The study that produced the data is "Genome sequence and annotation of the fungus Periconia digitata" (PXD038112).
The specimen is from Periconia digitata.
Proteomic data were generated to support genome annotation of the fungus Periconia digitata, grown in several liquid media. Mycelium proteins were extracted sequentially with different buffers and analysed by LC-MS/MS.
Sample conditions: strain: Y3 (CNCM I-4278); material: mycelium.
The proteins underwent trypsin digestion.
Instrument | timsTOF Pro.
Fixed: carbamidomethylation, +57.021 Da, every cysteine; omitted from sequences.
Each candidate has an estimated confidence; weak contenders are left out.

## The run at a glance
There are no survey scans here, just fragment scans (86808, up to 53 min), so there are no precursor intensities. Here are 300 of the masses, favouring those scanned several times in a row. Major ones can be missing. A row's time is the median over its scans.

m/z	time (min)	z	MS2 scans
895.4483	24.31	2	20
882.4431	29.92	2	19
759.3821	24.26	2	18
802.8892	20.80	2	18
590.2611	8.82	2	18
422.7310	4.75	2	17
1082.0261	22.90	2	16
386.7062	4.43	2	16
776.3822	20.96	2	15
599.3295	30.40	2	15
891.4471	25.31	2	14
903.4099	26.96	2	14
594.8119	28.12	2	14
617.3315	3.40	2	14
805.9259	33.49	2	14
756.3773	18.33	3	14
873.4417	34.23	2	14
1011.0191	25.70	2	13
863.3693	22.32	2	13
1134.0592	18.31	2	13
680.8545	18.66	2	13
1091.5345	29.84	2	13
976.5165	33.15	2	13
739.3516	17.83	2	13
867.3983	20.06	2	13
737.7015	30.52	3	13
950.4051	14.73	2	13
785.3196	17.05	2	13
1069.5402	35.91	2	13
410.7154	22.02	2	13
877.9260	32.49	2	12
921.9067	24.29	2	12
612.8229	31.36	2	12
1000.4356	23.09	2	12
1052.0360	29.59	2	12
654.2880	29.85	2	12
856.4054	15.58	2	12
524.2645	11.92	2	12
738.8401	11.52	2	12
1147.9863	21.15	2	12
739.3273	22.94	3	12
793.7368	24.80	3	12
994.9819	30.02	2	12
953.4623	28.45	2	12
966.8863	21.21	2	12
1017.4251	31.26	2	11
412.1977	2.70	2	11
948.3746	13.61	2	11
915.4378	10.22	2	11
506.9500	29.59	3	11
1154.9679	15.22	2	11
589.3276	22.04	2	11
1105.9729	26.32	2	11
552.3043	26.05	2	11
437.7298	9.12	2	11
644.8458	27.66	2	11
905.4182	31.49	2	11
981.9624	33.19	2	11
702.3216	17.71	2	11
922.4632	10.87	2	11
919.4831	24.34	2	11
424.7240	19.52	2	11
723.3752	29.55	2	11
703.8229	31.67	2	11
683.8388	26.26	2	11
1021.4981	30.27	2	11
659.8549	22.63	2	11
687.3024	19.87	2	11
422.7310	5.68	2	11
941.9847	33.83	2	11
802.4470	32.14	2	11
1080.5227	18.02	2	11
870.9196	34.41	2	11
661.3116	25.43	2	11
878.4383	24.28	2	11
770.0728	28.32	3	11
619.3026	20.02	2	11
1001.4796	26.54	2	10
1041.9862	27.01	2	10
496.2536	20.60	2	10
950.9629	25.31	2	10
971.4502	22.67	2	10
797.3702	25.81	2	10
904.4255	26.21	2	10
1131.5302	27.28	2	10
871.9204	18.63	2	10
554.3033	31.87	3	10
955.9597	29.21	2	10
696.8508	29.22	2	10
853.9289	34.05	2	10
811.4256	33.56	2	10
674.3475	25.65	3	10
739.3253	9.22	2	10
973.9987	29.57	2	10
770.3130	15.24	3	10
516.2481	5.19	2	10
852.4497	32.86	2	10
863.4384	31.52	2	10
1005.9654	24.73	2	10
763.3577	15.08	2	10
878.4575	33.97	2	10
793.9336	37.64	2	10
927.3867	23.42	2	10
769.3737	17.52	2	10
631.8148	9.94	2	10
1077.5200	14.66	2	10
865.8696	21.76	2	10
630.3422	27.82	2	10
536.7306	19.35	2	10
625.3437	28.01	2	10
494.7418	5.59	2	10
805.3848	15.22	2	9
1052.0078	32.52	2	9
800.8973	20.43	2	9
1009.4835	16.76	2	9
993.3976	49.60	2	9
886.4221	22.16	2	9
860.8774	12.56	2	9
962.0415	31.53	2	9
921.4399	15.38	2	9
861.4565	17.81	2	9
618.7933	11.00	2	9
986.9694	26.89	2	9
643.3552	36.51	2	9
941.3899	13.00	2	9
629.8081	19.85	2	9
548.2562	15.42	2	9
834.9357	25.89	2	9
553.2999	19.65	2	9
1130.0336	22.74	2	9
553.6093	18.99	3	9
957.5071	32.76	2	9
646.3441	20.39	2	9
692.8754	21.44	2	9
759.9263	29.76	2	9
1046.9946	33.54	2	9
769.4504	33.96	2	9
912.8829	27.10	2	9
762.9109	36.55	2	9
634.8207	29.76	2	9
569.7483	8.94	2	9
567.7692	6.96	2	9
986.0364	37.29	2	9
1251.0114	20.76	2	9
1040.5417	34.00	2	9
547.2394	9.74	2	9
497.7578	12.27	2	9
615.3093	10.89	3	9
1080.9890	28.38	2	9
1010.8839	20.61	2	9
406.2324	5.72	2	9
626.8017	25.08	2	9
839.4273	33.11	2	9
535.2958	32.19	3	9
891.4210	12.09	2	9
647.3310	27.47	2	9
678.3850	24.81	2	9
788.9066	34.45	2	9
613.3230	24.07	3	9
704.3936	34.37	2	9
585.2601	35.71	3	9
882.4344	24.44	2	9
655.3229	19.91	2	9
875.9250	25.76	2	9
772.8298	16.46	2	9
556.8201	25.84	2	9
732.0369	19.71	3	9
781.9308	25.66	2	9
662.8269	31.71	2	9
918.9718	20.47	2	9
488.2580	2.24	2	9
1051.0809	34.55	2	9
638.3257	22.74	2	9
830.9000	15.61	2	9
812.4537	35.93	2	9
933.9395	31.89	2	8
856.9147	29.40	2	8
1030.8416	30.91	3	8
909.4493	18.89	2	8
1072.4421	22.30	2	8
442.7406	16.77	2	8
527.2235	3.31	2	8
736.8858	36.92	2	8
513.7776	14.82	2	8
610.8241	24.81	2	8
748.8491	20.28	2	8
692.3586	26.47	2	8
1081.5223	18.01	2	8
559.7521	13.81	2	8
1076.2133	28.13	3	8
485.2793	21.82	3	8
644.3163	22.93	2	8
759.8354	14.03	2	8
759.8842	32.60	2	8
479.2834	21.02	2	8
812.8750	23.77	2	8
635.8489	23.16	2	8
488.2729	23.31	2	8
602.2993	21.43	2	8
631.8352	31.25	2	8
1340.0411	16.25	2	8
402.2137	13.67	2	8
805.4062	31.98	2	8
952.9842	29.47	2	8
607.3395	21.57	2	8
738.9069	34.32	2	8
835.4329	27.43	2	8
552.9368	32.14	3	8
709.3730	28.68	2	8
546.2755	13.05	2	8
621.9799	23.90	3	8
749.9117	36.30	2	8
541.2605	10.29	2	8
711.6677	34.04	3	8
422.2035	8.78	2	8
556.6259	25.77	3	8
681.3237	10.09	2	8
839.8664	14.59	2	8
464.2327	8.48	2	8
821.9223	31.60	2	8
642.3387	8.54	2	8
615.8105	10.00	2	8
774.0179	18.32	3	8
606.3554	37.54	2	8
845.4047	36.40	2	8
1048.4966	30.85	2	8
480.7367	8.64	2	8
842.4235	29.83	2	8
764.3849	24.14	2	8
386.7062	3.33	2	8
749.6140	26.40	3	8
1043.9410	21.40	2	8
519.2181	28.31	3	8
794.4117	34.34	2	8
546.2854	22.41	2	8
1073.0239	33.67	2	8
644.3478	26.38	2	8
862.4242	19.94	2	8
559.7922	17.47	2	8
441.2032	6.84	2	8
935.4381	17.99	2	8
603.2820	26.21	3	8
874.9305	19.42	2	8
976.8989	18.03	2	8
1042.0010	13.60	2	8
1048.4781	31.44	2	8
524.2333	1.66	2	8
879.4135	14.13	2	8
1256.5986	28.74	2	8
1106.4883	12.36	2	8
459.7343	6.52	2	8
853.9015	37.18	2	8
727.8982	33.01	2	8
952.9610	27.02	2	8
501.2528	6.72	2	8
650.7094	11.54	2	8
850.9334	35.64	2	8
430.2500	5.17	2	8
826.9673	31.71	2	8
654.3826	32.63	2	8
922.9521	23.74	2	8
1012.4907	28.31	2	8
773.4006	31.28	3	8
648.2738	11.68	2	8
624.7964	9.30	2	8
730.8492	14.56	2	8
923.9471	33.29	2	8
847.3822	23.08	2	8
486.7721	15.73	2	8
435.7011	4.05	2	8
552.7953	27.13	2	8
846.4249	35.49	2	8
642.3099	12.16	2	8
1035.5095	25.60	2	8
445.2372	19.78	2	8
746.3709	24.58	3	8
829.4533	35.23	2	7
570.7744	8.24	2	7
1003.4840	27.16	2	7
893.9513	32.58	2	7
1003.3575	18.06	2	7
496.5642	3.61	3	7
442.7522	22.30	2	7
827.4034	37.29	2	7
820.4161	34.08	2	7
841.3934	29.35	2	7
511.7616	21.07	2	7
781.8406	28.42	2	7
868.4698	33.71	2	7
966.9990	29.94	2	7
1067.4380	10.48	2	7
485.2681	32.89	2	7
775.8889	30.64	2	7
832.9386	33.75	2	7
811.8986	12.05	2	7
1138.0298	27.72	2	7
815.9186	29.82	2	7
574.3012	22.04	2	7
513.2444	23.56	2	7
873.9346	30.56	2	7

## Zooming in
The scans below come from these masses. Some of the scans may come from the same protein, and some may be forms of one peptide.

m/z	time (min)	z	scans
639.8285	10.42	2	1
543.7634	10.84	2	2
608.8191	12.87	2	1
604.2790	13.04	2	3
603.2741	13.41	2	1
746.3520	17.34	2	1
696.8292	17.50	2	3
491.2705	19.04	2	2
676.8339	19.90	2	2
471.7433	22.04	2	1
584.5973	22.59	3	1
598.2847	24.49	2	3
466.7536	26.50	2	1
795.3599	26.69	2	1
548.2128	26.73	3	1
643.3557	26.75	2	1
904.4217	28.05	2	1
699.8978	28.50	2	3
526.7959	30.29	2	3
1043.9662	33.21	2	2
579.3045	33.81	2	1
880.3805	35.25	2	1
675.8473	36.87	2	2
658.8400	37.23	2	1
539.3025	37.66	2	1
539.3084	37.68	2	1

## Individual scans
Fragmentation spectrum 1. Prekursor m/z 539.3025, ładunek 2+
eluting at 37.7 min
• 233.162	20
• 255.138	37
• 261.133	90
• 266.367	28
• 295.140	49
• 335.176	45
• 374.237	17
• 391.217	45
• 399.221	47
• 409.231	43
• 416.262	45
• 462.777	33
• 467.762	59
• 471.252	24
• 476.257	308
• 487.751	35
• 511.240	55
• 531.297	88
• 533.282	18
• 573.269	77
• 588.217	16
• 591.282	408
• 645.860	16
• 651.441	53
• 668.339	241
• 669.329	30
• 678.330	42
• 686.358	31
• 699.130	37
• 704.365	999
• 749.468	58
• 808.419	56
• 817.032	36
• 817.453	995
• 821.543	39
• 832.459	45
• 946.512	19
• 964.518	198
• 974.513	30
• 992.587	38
Rank 1: LFLIDGFPR - 99%
Labelled peaks: 476.257: y4 | 591.282: y5 | 704.365: y6 | 817.453: y7 | 409.231: y7++ | 964.518: y8 | 374.237: b3 | 255.138: y2-NH3 | 573.269: y5-H2O | 686.358: y6-H2O | 946.512: y8-H2O | 233.162: a2 | 399.221: int LIDG

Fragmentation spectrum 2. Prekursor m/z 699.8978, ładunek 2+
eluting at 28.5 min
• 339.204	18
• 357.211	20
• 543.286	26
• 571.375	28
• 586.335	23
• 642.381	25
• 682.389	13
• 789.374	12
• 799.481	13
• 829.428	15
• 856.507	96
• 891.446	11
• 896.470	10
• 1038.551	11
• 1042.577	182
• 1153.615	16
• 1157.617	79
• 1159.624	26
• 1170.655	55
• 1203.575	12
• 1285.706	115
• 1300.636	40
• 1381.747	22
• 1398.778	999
Rank 1: IKDWGVEPITLK - 99%
Labelled peaks: 571.375: y5 | 799.481: y7 | 856.507: y8 | 1042.577: y9 | 1157.617: y10 | 1285.706: y11 | 357.211: b3 | 543.286: b4 | 1038.551: b9 | 339.204: b3-H2O | 1398.778: p

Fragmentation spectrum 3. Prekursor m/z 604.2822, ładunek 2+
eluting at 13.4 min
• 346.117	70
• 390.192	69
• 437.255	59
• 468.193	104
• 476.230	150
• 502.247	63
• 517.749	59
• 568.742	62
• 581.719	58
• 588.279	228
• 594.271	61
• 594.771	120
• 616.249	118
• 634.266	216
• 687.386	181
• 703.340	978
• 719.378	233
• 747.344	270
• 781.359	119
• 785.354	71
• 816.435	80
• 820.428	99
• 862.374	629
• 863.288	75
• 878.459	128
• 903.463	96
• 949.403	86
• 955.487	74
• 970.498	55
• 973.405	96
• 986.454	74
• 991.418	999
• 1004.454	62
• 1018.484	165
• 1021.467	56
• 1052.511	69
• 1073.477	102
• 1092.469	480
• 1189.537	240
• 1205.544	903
Rank 1: LTEDLDEGGEK isolated at M+2 - 99%
Labelled peaks: 390.192: y4 | 634.266: y6 | 747.344: y7 | 862.374: y8 | 991.418: y9 | 1092.469: y10 | 616.249: y6-H2O | 973.405: y9-H2O | 594.271: p-H2O++ | 594.771: p-NH3++ | 1205.544: p

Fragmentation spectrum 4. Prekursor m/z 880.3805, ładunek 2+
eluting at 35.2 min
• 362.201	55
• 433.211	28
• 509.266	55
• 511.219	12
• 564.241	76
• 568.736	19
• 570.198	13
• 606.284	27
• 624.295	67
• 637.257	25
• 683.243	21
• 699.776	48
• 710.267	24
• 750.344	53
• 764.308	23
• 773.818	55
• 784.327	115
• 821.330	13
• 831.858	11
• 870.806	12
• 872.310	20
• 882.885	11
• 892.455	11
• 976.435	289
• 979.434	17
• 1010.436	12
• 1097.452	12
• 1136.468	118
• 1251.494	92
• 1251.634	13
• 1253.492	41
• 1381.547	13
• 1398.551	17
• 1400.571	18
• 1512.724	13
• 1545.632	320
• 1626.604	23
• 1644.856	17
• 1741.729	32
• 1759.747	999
Rank 1: TLFFDCPESVMEER - 99%
Labelled peaks: 433.211: y3 | 564.241: y4 | 750.344: y6 | 976.435: y8 | 1136.468: y9 | 568.736: y9++ | 1251.494: y10 | 1398.551: y11 | 699.776: y11++ | 1545.632: y12 | 362.201: b3 | 509.266: b4 | 624.295: b5 | 784.327: b6 | 1010.436: b8 | 1097.452: b9 | 1381.547: y11-NH3 | 764.308: y12-H2O++ | 821.330: y13-NH3++ | 606.284: b5-H2O | 1759.747: p | 570.198: int FFDC

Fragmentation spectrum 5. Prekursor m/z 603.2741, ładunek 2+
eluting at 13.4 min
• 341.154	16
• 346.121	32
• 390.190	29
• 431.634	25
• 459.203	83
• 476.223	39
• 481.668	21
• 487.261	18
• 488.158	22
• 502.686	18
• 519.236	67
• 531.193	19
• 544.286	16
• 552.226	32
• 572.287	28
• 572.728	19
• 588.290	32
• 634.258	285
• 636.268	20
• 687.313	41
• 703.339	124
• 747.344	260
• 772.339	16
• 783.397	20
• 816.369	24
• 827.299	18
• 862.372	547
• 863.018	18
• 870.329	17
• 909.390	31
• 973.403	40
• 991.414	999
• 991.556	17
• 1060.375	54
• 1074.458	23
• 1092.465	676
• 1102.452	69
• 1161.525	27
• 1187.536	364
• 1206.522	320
Rank 1: LTEDLDEGGEK - 99%
Labelled peaks: 390.190: y4 | 519.236: y5 | 634.258: y6 | 747.344: y7 | 862.372: y8 | 991.414: y9 | 1092.465: y10 | 459.203: b4 | 572.287: b5 | 687.313: b6 | 973.403: y9-H2O | 1074.458: y10-H2O | 346.121: int TED

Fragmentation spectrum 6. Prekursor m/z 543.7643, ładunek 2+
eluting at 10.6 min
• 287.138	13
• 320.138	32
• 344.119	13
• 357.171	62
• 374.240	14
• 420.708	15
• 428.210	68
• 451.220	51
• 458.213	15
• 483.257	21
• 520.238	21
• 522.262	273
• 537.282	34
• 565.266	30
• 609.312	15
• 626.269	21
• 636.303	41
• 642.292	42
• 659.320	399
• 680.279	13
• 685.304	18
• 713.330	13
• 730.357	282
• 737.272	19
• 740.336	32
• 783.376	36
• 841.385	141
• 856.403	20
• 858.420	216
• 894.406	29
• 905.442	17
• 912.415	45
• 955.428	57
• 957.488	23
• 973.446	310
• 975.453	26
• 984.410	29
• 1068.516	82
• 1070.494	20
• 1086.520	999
Rank 1: LDQAHAFER - 99%
Labelled peaks: 451.220: y3 | 522.262: y4 | 659.320: y5 | 730.357: y6 | 858.420: y7 | 973.446: y8 | 357.171: b3 | 428.210: b4 | 565.266: b5 | 636.303: b6 | 783.376: b7 | 912.415: b8 | 287.138: y2-NH3 | 642.292: y5-NH3 | 713.330: y6-NH3 | 841.385: y7-NH3 | 420.708: y7-H2O++ | 955.428: y8-H2O | 894.406: b8-H2O | 1086.520: p

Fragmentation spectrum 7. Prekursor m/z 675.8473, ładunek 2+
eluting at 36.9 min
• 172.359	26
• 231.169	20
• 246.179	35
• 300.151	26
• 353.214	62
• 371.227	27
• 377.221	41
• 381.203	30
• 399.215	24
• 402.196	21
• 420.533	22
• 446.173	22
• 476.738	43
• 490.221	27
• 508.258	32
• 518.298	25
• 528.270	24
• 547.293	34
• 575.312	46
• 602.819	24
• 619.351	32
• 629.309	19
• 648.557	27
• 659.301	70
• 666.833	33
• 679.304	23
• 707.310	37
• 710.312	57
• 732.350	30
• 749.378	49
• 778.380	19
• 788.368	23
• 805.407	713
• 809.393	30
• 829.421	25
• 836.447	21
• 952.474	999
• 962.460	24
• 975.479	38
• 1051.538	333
Rank 1: EGLVFGELEMVK - 99%
Labelled peaks: 246.179: y2 | 377.221: y3 | 619.351: y5 | 805.407: y7 | 952.474: y8 | 476.738: y8++ | 1051.538: y9 | 300.151: b3 | 399.215: b4 | 732.350: b7 | 788.368: y7-NH3 | 602.819: y11-NH3++ | 528.270: b5-H2O | 371.227: a4 | 666.833: p-H2O++

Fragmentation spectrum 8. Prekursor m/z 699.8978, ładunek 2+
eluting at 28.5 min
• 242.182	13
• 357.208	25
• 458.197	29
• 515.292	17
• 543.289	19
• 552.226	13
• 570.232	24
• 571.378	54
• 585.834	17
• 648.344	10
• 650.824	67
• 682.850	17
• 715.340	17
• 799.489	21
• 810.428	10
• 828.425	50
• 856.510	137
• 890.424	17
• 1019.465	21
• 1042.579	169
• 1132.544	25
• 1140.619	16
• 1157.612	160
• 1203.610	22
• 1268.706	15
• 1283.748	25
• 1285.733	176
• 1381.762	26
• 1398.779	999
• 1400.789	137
The same precursor as scan 2 and at about the same time. The peaks in common include that scan's b3, b4, y5, y7, y8, y9, y10 and y11.
Rank 1: IKDWGVEPITLK - 99%
Labelled peaks: 571.378: y5 | 799.489: y7 | 856.510: y8 | 1042.579: y9 | 1157.612: y10 | 1285.733: y11 | 242.182: b2 | 357.208: b3 | 543.289: b4 | 828.425: b7 | 1268.706: y11-NH3 | 810.428: b7-H2O | 515.292: a4 | 458.197: int DWGV

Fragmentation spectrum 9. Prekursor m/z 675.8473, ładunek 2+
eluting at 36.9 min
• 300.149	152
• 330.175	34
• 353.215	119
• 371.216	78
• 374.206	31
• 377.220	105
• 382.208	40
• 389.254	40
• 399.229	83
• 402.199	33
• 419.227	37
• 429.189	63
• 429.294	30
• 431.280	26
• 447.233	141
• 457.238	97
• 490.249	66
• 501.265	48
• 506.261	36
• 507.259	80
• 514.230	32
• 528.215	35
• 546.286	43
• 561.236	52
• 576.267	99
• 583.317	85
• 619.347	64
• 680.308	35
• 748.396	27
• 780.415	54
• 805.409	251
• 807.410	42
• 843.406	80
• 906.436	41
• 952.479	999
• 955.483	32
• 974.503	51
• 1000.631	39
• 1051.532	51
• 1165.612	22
Same precursor as scan 7 and at about the same time. Recurring here: scan 7's y3, y5, y7, y8 and y9.
Rank 1: EGLVFGELEMVK - 99%
Labelled peaks: 377.220: y3 | 506.261: y4 | 619.347: y5 | 748.396: y6 | 805.409: y7 | 952.479: y8 | 1051.532: y9 | 399.229: b4 | 546.286: b5

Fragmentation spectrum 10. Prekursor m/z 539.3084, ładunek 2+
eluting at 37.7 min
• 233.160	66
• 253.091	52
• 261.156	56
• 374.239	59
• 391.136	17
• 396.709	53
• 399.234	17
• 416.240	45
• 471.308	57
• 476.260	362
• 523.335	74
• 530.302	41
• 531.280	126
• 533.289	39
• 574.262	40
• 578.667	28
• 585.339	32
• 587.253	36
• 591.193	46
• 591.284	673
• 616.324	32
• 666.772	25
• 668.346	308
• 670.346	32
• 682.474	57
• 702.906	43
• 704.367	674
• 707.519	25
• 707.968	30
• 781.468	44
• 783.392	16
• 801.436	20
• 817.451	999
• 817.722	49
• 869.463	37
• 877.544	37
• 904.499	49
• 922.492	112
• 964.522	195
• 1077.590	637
Same precursor as scan 1 and at about the same time. Recurring here: that scan's b3, y4, y5, y6, y7 and y8.
Rank 1: LFLIDGFPR - 99%
Labelled peaks: 476.260: y4 | 591.284: y5 | 704.367: y6 | 817.451: y7 | 964.522: y8 | 261.156: b2 | 374.239: b3 | 574.262: y5-NH3 | 233.160: a2 | 530.302: p-H2O++

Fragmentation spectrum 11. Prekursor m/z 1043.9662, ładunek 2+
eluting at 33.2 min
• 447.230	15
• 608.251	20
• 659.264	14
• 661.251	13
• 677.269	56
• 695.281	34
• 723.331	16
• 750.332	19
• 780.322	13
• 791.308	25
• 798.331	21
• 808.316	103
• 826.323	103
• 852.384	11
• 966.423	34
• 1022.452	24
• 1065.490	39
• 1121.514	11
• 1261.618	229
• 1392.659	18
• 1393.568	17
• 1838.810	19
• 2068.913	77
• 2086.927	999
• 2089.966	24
Rank 1: TFEETSMPVVNEFESQGR - 99%
Labelled peaks: 447.230: y4 | 723.331: y6 | 852.384: y7 | 966.423: y8 | 1065.490: y9 | 1261.618: y11 | 1392.659: y12 | 1838.810: y16 | 608.251: b5 | 695.281: b6 | 826.323: b7 | 1022.452: b9 | 1121.514: b10 | 677.269: b6-H2O | 808.316: b7-H2O | 798.331: a7 | 2086.927: p

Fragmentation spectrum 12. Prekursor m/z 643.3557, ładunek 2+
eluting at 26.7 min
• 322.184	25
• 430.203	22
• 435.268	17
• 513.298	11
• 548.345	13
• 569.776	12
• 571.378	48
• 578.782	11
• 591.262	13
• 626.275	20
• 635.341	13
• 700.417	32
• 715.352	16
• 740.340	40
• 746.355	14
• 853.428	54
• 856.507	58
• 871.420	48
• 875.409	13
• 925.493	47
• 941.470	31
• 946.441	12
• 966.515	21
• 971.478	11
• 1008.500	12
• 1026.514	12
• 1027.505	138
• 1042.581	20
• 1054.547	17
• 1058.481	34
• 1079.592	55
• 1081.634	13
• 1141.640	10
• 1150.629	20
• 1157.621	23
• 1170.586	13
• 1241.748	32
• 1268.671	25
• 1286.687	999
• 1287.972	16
Compared with scan 2, the neutral mass is about 113.08 Da lighter. Shared peaks include that scan's y5, y8, y9 and y10. Shifted by that mass: scan 2's b4 to 430.203 (b3 here).
Rank 1: KDWGVEPITLK - 90%
Labelled peaks: 571.378: y5 | 700.417: y6 | 856.507: y8 | 1042.581: y9 | 1157.621: y10 | 430.203: b3 | 715.352: b6 | 1026.514: b9 | 1008.500: b9-H2O

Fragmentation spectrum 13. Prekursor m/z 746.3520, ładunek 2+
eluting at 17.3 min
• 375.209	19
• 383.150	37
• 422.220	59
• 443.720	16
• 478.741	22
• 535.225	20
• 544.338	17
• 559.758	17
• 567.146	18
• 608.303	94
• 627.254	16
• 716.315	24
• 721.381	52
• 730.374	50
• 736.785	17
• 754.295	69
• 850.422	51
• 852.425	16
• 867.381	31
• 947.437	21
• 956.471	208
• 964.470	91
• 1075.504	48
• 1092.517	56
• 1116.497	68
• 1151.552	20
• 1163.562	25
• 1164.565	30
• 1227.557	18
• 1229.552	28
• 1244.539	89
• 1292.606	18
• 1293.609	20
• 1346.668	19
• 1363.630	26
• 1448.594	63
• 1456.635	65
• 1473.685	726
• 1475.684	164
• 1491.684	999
Rank 1: QAEAQNELWTSSK - 99%
Labelled peaks: 422.220: y4 | 608.303: y5 | 721.381: y6 | 850.422: y7 | 964.470: y8 | 1092.517: y9 | 1163.562: y10 | 1292.606: y11 | 1363.630: y12 | 947.437: y8-NH3 | 1075.504: y9-NH3 | 383.150: b4-NH3 | 754.295: b7-NH3 | 867.381: b8-NH3 | 1491.684: p | 1164.565: y10 13C | 1293.609: y11 13C
Likely also present: FVQCPEGELQQR [z=2] - 535.225: b4 | 730.374: y6 | 956.471: y8 | 1116.497: y9

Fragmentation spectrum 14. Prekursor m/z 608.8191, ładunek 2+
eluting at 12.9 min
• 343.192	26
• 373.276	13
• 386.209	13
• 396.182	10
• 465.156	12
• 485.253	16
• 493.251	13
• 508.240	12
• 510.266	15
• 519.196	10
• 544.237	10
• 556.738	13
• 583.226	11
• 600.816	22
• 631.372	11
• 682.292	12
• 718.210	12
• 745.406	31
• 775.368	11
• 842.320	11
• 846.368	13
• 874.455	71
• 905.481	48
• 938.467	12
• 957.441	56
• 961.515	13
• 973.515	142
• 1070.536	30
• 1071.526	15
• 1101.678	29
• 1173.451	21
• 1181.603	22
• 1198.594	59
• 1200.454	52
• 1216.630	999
Rank 1: DKVENEELIK - 99%
Labelled peaks: 373.276: y3 | 631.372: y5 | 745.406: y6 | 874.455: y7 | 973.515: y8 | 343.192: b3 | 957.441: b8 | 1070.536: b9 | 1216.630: p

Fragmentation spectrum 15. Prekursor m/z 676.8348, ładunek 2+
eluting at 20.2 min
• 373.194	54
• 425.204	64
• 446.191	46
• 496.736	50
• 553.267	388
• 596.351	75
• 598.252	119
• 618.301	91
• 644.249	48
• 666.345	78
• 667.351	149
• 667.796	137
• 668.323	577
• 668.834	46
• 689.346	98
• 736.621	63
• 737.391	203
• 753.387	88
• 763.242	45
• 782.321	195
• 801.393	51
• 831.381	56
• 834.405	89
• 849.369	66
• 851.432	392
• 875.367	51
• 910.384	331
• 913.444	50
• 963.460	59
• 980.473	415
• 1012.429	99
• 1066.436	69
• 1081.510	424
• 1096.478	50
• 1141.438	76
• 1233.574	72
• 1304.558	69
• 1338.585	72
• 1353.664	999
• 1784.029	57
Rank 1: TGLTENAIQSYR - 99%
Labelled peaks: 425.204: y3 | 553.267: y4 | 666.345: y5 | 737.391: y6 | 851.432: y7 | 980.473: y8 | 1081.510: y9 | 834.405: y7-NH3 | 963.460: y8-NH3 | 668.323: p-NH3++

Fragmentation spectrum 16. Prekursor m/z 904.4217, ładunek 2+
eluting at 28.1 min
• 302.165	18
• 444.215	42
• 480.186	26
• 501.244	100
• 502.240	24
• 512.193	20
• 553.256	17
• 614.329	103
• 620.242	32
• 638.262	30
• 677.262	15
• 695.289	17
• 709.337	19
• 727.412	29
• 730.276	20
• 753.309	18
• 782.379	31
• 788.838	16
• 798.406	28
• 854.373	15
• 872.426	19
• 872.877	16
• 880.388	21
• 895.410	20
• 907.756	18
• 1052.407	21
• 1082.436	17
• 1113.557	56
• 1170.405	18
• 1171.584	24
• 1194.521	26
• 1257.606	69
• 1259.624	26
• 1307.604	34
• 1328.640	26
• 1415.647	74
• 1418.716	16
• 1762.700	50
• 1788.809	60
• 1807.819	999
Rank 1: GGMFSASGGGNSAILGPDGR - 90%
Labelled peaks: 444.215: y4 | 501.244: y5 | 614.329: y6 | 727.412: y7 | 1113.557: y12 | 1257.606: y14 | 1328.640: y15 | 480.186: b5 | 638.262: b7 | 695.289: b8 | 1194.521: b14 | 1307.604: b15 | 620.242: b7-H2O | 677.262: b8-H2O | 895.410: p-H2O++

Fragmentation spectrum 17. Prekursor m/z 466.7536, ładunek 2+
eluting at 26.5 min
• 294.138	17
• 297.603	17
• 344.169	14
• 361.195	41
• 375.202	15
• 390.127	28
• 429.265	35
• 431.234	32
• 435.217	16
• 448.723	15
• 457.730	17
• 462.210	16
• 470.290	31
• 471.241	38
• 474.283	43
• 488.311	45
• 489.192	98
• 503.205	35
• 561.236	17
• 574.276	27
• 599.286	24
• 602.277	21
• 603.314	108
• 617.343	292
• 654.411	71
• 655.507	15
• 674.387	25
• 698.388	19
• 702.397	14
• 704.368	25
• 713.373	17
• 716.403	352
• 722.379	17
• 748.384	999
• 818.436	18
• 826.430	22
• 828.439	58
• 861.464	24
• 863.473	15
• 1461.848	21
Rank 1: ALMEEVLK - 80%
Labelled peaks: 488.311: y4 | 617.343: y5 | 748.384: y6 | 861.464: y7 | 431.234: y7++ | 470.290: y4-H2O | 390.127: int MEE | 471.241: int EEVL | 489.192: int MEEV

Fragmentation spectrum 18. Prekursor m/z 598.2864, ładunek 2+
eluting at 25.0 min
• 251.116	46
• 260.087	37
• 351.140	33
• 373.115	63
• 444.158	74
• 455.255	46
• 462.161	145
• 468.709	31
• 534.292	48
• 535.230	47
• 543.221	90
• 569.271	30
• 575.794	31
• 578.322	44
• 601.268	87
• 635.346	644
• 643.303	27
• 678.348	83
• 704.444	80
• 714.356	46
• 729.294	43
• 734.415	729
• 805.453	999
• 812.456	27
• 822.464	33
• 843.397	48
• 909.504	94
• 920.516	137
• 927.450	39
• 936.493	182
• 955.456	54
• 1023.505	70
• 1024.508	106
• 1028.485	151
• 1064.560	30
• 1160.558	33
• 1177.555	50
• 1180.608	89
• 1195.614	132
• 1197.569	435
Rank 1: DGSMAVGQVGFK - 90%
Labelled peaks: 578.322: y5 | 635.346: y6 | 734.415: y7 | 805.453: y8 | 936.493: y9 | 260.087: b3 | 462.161: b5 | 373.115: b4-H2O | 444.158: b5-H2O | 543.221: b6-H2O

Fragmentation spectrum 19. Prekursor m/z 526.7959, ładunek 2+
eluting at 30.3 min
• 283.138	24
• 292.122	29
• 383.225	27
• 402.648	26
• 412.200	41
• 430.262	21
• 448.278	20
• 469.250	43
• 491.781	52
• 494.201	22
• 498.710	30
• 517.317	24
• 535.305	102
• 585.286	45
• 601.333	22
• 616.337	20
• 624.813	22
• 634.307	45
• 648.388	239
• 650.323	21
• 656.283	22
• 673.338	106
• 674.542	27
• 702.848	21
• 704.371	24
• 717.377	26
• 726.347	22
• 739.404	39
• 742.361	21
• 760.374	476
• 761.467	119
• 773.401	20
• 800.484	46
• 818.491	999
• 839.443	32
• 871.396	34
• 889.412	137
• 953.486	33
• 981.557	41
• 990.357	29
Rank 1: AYGLLSSLTK - 99%
Labelled peaks: 448.278: y4 | 535.305: y5 | 648.388: y6 | 761.467: y7 | 818.491: y8 | 981.557: y9 | 292.122: b3 | 430.262: y4-H2O | 800.484: y8-H2O

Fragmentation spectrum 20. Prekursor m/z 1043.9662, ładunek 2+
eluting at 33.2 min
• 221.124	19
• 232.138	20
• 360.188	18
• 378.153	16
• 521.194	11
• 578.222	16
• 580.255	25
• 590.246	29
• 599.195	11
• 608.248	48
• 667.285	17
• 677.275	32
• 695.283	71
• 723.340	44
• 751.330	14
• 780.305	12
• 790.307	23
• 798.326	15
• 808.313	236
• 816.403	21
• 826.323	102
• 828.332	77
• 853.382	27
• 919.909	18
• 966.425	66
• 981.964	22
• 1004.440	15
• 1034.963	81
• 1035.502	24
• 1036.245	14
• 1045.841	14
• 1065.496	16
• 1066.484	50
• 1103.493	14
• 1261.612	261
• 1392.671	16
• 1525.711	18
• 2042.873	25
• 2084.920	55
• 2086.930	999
The same precursor as scan 11 and at about the same time. Recurring here: that scan's b5, b6, b7, y6, y8, y9, y11 and y12.
Rank 1: TFEETSMPVVNEFESQGR - 90%
Labelled peaks: 232.138: y2 | 723.340: y6 | 966.425: y8 | 1065.496: y9 | 1261.612: y11 | 1392.671: y12 | 919.909: y16++ | 608.248: b5 | 695.283: b6 | 826.323: b7 | 590.246: b5-H2O | 677.275: b6-H2O | 808.313: b7-H2O | 1004.440: b9-H2O | 1103.493: b10-H2O | 221.124: a2 | 580.255: a5 | 667.285: a6 | 798.326: a7 | 1034.963: p-H2O++ | 2086.930: p

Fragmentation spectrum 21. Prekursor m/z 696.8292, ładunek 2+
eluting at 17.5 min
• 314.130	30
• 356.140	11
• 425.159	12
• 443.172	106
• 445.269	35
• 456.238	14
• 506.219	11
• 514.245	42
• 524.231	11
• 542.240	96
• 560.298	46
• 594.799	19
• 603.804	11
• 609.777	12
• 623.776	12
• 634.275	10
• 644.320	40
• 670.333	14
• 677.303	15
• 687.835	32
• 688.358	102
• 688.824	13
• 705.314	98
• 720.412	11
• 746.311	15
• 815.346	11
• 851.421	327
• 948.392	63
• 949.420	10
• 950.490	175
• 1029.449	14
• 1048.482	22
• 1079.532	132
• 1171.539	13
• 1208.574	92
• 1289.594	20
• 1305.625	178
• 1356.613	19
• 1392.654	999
Rank 1: SPEEVYQDVQAK - 99%
Labelled peaks: 445.269: y4 | 560.298: y5 | 688.358: y6 | 851.421: y7 | 950.490: y8 | 1079.532: y9 | 1208.574: y10 | 1305.625: y11 | 314.130: b3 | 443.172: b4 | 542.240: b5 | 705.314: b6 | 948.392: b8 | 644.320: y11-H2O++ | 425.159: b4-H2O | 524.231: b5-H2O | 815.346: b7-H2O | 1029.449: b9-H2O | 514.245: a5 | 687.835: p-H2O++ | 1392.654: p | 506.219: int VYQD

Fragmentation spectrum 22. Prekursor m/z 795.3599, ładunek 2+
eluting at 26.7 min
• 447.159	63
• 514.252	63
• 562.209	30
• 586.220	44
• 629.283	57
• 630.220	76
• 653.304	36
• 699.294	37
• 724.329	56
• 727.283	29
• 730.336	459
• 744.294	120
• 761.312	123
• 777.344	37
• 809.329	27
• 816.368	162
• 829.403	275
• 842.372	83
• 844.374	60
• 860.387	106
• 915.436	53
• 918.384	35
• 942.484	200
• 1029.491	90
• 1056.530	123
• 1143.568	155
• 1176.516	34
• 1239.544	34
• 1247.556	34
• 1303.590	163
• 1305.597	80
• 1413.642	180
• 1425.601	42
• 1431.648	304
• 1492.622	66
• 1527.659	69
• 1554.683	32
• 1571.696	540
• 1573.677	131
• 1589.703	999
Rank 1: GTQCSNLVTDYGFK - 99%
Labelled peaks: 629.283: y5 | 730.336: y6 | 829.403: y7 | 942.484: y8 | 1056.530: y9 | 1143.568: y10 | 1303.590: y11 | 1431.648: y12 | 447.159: b4 | 761.312: b7 | 860.387: b8 | 1413.642: y12-H2O | 630.220: b6-H2O | 744.294: b7-NH3 | 842.372: b8-H2O | 1425.601: b13-H2O

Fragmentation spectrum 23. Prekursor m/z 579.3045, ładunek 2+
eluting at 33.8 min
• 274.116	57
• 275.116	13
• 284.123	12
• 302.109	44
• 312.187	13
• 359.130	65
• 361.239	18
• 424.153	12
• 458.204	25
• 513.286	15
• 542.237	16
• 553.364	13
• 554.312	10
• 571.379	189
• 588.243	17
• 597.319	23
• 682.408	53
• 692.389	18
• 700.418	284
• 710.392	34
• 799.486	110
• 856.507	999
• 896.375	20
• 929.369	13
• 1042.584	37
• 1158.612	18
Relative to scan 12, the neutral mass is about 128.10 Da lighter. Recurring here: that scan's y5, y6, y8 and y9. Moved by the same mass: that scan's b3 to 302.109 (b2 here).
Rank 1: DWGVEPITLK - 99%
Labelled peaks: 361.239: y3 | 571.379: y5 | 700.418: y6 | 799.486: y7 | 856.507: y8 | 1042.584: y9 | 302.109: b2 | 359.130: b3 | 458.204: b4 | 553.364: y5-H2O | 682.408: y6-H2O | 513.286: y9-NH3++ | 274.116: a2 | 312.187: int PIT

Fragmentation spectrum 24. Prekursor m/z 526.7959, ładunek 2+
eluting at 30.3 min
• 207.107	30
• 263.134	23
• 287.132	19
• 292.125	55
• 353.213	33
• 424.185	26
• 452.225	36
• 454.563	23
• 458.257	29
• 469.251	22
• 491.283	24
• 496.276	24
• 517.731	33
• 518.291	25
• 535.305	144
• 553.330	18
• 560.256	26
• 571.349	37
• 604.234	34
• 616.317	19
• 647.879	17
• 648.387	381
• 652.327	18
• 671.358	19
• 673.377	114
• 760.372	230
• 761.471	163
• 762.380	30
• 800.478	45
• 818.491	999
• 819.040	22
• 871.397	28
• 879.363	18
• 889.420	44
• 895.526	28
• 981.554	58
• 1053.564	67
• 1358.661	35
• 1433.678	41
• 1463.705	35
The same precursor as scan 19 and at about the same time. Recurring here: that scan's b3, y5, y6, y7, y8 and y9.
Rank 1: AYGLLSSLTK - 99%
Labelled peaks: 535.305: y5 | 648.387: y6 | 761.471: y7 | 818.491: y8 | 981.554: y9 | 491.283: y9++ | 292.125: b3 | 518.291: b5 | 800.478: y8-H2O

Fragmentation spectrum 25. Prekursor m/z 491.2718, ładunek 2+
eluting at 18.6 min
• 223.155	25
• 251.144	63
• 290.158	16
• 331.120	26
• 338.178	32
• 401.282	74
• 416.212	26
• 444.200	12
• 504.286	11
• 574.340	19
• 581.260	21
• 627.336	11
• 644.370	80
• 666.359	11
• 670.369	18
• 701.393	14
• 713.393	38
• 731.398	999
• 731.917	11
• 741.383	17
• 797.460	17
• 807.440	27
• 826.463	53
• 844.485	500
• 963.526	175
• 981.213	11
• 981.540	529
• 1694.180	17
Rank 1: HLSAGDLLR - 99%
Labelled peaks: 401.282: y3 | 644.370: y6 | 731.398: y7 | 844.485: y8 | 251.144: b2 | 338.178: b3 | 581.260: b6 | 807.440: b8 | 627.336: y6-NH3 | 713.393: y7-H2O | 826.463: y8-H2O | 223.155: a2 | 981.540: p | 331.120: int SAGD

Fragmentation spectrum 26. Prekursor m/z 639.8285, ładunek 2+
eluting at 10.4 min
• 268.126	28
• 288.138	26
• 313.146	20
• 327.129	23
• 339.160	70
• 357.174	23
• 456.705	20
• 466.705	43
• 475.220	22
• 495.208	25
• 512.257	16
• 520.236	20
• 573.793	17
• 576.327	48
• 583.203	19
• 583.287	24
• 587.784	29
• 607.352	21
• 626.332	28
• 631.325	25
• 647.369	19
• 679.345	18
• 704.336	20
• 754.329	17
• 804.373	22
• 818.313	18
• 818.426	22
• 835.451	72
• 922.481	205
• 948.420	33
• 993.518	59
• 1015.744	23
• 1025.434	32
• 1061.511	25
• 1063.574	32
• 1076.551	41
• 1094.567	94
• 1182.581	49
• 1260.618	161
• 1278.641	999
Rank 1: PSTASSTASSALAK - 99%
Labelled peaks: 576.327: y6 | 647.369: y7 | 835.451: y9 | 922.481: y10 | 993.518: y11 | 1094.567: y12 | 357.174: b4 | 948.420: b11 | 1061.511: b12 | 818.426: y9-NH3 | 1076.551: y12-H2O | 268.126: b3-H2O | 339.160: b4-H2O | 1278.641: p

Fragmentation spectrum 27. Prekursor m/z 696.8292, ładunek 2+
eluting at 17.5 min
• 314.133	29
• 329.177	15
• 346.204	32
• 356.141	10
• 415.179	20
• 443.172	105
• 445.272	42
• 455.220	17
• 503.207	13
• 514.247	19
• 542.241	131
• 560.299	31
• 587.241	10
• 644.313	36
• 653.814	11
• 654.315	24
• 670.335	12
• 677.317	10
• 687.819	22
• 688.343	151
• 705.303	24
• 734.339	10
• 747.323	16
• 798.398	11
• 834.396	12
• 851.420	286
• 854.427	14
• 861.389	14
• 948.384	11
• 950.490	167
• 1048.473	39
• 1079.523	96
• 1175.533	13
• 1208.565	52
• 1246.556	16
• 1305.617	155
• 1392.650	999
Same precursor as scan 21 and at about the same time. The peaks in common include scan 21's y4, y5, y6, y7, y8, y9, y10 and y11.
Rank 1: SPEEVYQDVQAK - 99%
Labelled peaks: 346.204: y3 | 445.272: y4 | 560.299: y5 | 688.343: y6 | 851.420: y7 | 950.490: y8 | 1079.523: y9 | 1208.565: y10 | 1305.617: y11 | 314.133: b3 | 443.172: b4 | 542.241: b5 | 705.303: b6 | 948.384: b8 | 1175.533: b10 | 1246.556: b11 | 329.177: y3-NH3 | 670.335: y6-H2O | 834.396: y7-NH3 | 644.313: y11-H2O++ | 415.179: a4 | 514.247: a5 | 687.819: p-H2O++ | 1392.650: p | 356.141: int PEE

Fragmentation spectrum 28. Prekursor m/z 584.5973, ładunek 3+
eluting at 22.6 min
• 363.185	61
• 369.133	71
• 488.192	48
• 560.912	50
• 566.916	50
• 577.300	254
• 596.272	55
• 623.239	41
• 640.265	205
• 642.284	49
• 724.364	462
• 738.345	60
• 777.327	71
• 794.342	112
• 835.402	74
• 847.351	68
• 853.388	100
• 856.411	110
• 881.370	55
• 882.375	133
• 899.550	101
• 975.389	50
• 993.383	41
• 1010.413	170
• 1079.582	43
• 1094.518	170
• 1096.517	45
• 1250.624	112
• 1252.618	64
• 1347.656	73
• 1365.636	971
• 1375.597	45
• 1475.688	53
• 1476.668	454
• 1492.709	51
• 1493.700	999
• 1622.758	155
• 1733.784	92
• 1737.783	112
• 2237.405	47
Rank 1: EEQDRPGSEFGEMIK - 99%
Labelled peaks: 577.300: y5 | 724.364: y6 | 1094.518: y10 | 1250.624: y11 | 1365.636: y12 | 1493.700: y13 | 1622.758: y14 | 835.402: y7-H2O | 1347.656: y12-H2O | 1475.688: y13-H2O | 1476.668: y13-NH3 | 738.345: y13-H2O++ | 640.265: b5-H2O | 794.342: b7-H2O | 881.370: b8-H2O | 882.375: b8-NH3 | 1010.413: b9-H2O

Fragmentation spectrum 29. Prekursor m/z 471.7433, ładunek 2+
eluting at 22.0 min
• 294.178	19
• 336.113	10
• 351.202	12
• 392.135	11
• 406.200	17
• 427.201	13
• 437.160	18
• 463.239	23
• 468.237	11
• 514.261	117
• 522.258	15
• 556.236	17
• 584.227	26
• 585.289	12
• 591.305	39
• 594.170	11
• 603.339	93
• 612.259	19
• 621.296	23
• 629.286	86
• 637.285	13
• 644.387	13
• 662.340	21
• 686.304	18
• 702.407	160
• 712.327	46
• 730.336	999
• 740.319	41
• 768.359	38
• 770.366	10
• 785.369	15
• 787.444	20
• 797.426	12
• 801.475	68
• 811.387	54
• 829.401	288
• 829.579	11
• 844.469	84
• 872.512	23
Against scan 22, the neutral mass is about 647.23 Da lighter. Shared peaks include that scan's y5, y6 and y7.
Rank 1: LVTDYGFK - 99%
Labelled peaks: 294.178: y2 | 351.202: y3 | 514.261: y4 | 629.286: y5 | 730.336: y6 | 829.401: y7 | 612.259: y5-NH3 | 712.327: y6-H2O | 811.387: y7-H2O | 406.200: y7-H2O++ | 336.113: int DYG | 437.160: int TDYG

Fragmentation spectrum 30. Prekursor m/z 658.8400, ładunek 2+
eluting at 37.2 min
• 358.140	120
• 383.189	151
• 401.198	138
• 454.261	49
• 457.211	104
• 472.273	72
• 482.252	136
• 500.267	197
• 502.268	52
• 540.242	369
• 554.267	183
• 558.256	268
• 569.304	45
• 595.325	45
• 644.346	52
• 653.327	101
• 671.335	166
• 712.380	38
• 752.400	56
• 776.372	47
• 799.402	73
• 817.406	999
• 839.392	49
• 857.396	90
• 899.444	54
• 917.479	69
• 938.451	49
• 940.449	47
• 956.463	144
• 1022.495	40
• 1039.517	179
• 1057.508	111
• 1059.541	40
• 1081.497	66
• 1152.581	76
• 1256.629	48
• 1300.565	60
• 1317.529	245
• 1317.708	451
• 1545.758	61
Rank 1: EGTIVPMEVTIQ - 90%
Labelled peaks: 817.406: y7 | 401.198: b4 | 500.267: b5 | 857.396: b8 | 956.463: b9 | 1057.508: b10 | 899.444: y8-NH3 | 383.189: b4-H2O | 482.252: b5-H2O | 839.392: b8-H2O | 938.451: b9-H2O | 1152.581: b11-H2O | 472.273: a5 | 358.140: int PME | 558.256: int PMEVT | 671.335: int PMEVTI

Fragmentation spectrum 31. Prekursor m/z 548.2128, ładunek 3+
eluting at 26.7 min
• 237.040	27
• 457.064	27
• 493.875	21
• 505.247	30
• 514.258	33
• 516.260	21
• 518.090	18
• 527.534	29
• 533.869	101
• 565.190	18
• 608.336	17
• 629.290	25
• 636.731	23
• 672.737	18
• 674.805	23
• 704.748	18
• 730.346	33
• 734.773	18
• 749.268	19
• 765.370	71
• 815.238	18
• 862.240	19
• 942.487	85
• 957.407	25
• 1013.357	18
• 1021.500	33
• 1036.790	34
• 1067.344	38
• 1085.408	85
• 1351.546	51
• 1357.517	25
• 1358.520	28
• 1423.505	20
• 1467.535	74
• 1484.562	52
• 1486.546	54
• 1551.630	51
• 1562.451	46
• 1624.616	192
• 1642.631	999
Rank 1: unidentified

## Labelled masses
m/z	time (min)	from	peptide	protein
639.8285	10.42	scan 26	PSTASSTASSALAK	Filamentation protein (A0A9W4UEL3)
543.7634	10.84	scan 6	LDQAHAFER	Uridylate kinase (A0A9W4URJ4)
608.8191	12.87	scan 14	DKVENEELIK	NFACT RNA-binding domain-containing protein (A0A9W4XI72)
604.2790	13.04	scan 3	LTEDLDEGGEK isolated at M+2	nitrilase (A0A9W4UTQ7)
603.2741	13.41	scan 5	LTEDLDEGGEK	nitrilase (A0A9W4UTQ7)
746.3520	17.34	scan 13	QAEAQNELWTSSK	N-acetyltransferase domain-containing protein (A0A9W4URY7)
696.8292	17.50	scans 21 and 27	SPEEVYQDVQAK	Uridylate kinase (A0A9W4URJ4)
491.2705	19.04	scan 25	HLSAGDLLR	Uridylate kinase (A0A9W4URJ4)
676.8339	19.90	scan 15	TGLTENAIQSYR	Filamentation protein (A0A9W4UEL3)
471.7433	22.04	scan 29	LVTDYGFK	Uridylate kinase (A0A9W4URJ4)
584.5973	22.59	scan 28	EEQDRPGSEFGEMIK	Uridylate kinase (A0A9W4URJ4)
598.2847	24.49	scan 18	DGSMAVGQVGFK	NFACT RNA-binding domain-containing protein (A0A9W4XI72)
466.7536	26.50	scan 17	ALMEEVLK (uncertain)	N-acetyltransferase domain-containing protein (A0A9W4URY7), if the peptide is right
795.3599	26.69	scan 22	GTQCSNLVTDYGFK	Uridylate kinase (A0A9W4URJ4)
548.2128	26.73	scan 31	no label	-
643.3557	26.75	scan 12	KDWGVEPITLK	Uridylate kinase (A0A9W4URJ4)
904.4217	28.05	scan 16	GGMFSASGGGNSAILGPDGR	nitrilase (A0A9W4UTQ7)
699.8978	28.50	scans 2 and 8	IKDWGVEPITLK	Uridylate kinase (A0A9W4URJ4)
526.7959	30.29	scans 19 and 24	AYGLLSSLTK	Filamentation protein (A0A9W4UEL3)
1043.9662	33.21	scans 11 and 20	TFEETSMPVVNEFESQGR	Uridylate kinase (A0A9W4URJ4)
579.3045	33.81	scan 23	DWGVEPITLK	Uridylate kinase (A0A9W4URJ4)
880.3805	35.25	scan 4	TLFFDCPESVMEER	Uridylate kinase (A0A9W4URJ4)
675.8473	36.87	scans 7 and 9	EGLVFGELEMVK	nitrilase (A0A9W4UTQ7)
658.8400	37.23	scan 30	EGTIVPMEVTIQ	Uridylate kinase (A0A9W4URJ4)
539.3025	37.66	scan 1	LFLIDGFPR	Uridylate kinase (A0A9W4URJ4)
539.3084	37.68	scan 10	LFLIDGFPR	Uridylate kinase (A0A9W4URJ4)

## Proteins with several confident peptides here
- Scans 1, 2, 4, 6, 8, 10, 11, 12, 20, 21, 22, 23, 25, 27, 28, 29 and 30: 13 peptides of Uridylate kinase (PDIGIT_LOCUS14908, A0A9W4URJ4). These scans cover residues 36-73, 78-89, 106-114, 116-124, 132-145, 169-186 and 195-218 of its 222 residues.
- Scans 3, 5, 7, 9 and 16: 3 peptides of nitrilase (PDIGIT_LOCUS13981, A0A9W4UTQ7). These scans cover residues 250-269 and 271-293 of its 330 residues.
- Scans 14 and 18: 2 peptides of NFACT RNA-binding domain-containing protein (PDIGIT_LOCUS5593, A0A9W4XI72). These scans cover residues 21-30 and 100-111 of its 213 residues.
- Scans 15, 19, 24 and 26: 3 peptides of Filamentation protein (PDIGIT_LOCUS6516, A0A9W4UEL3). These scans cover residues 63-76, 157-168 and 1081-1090 of its 1146 residues.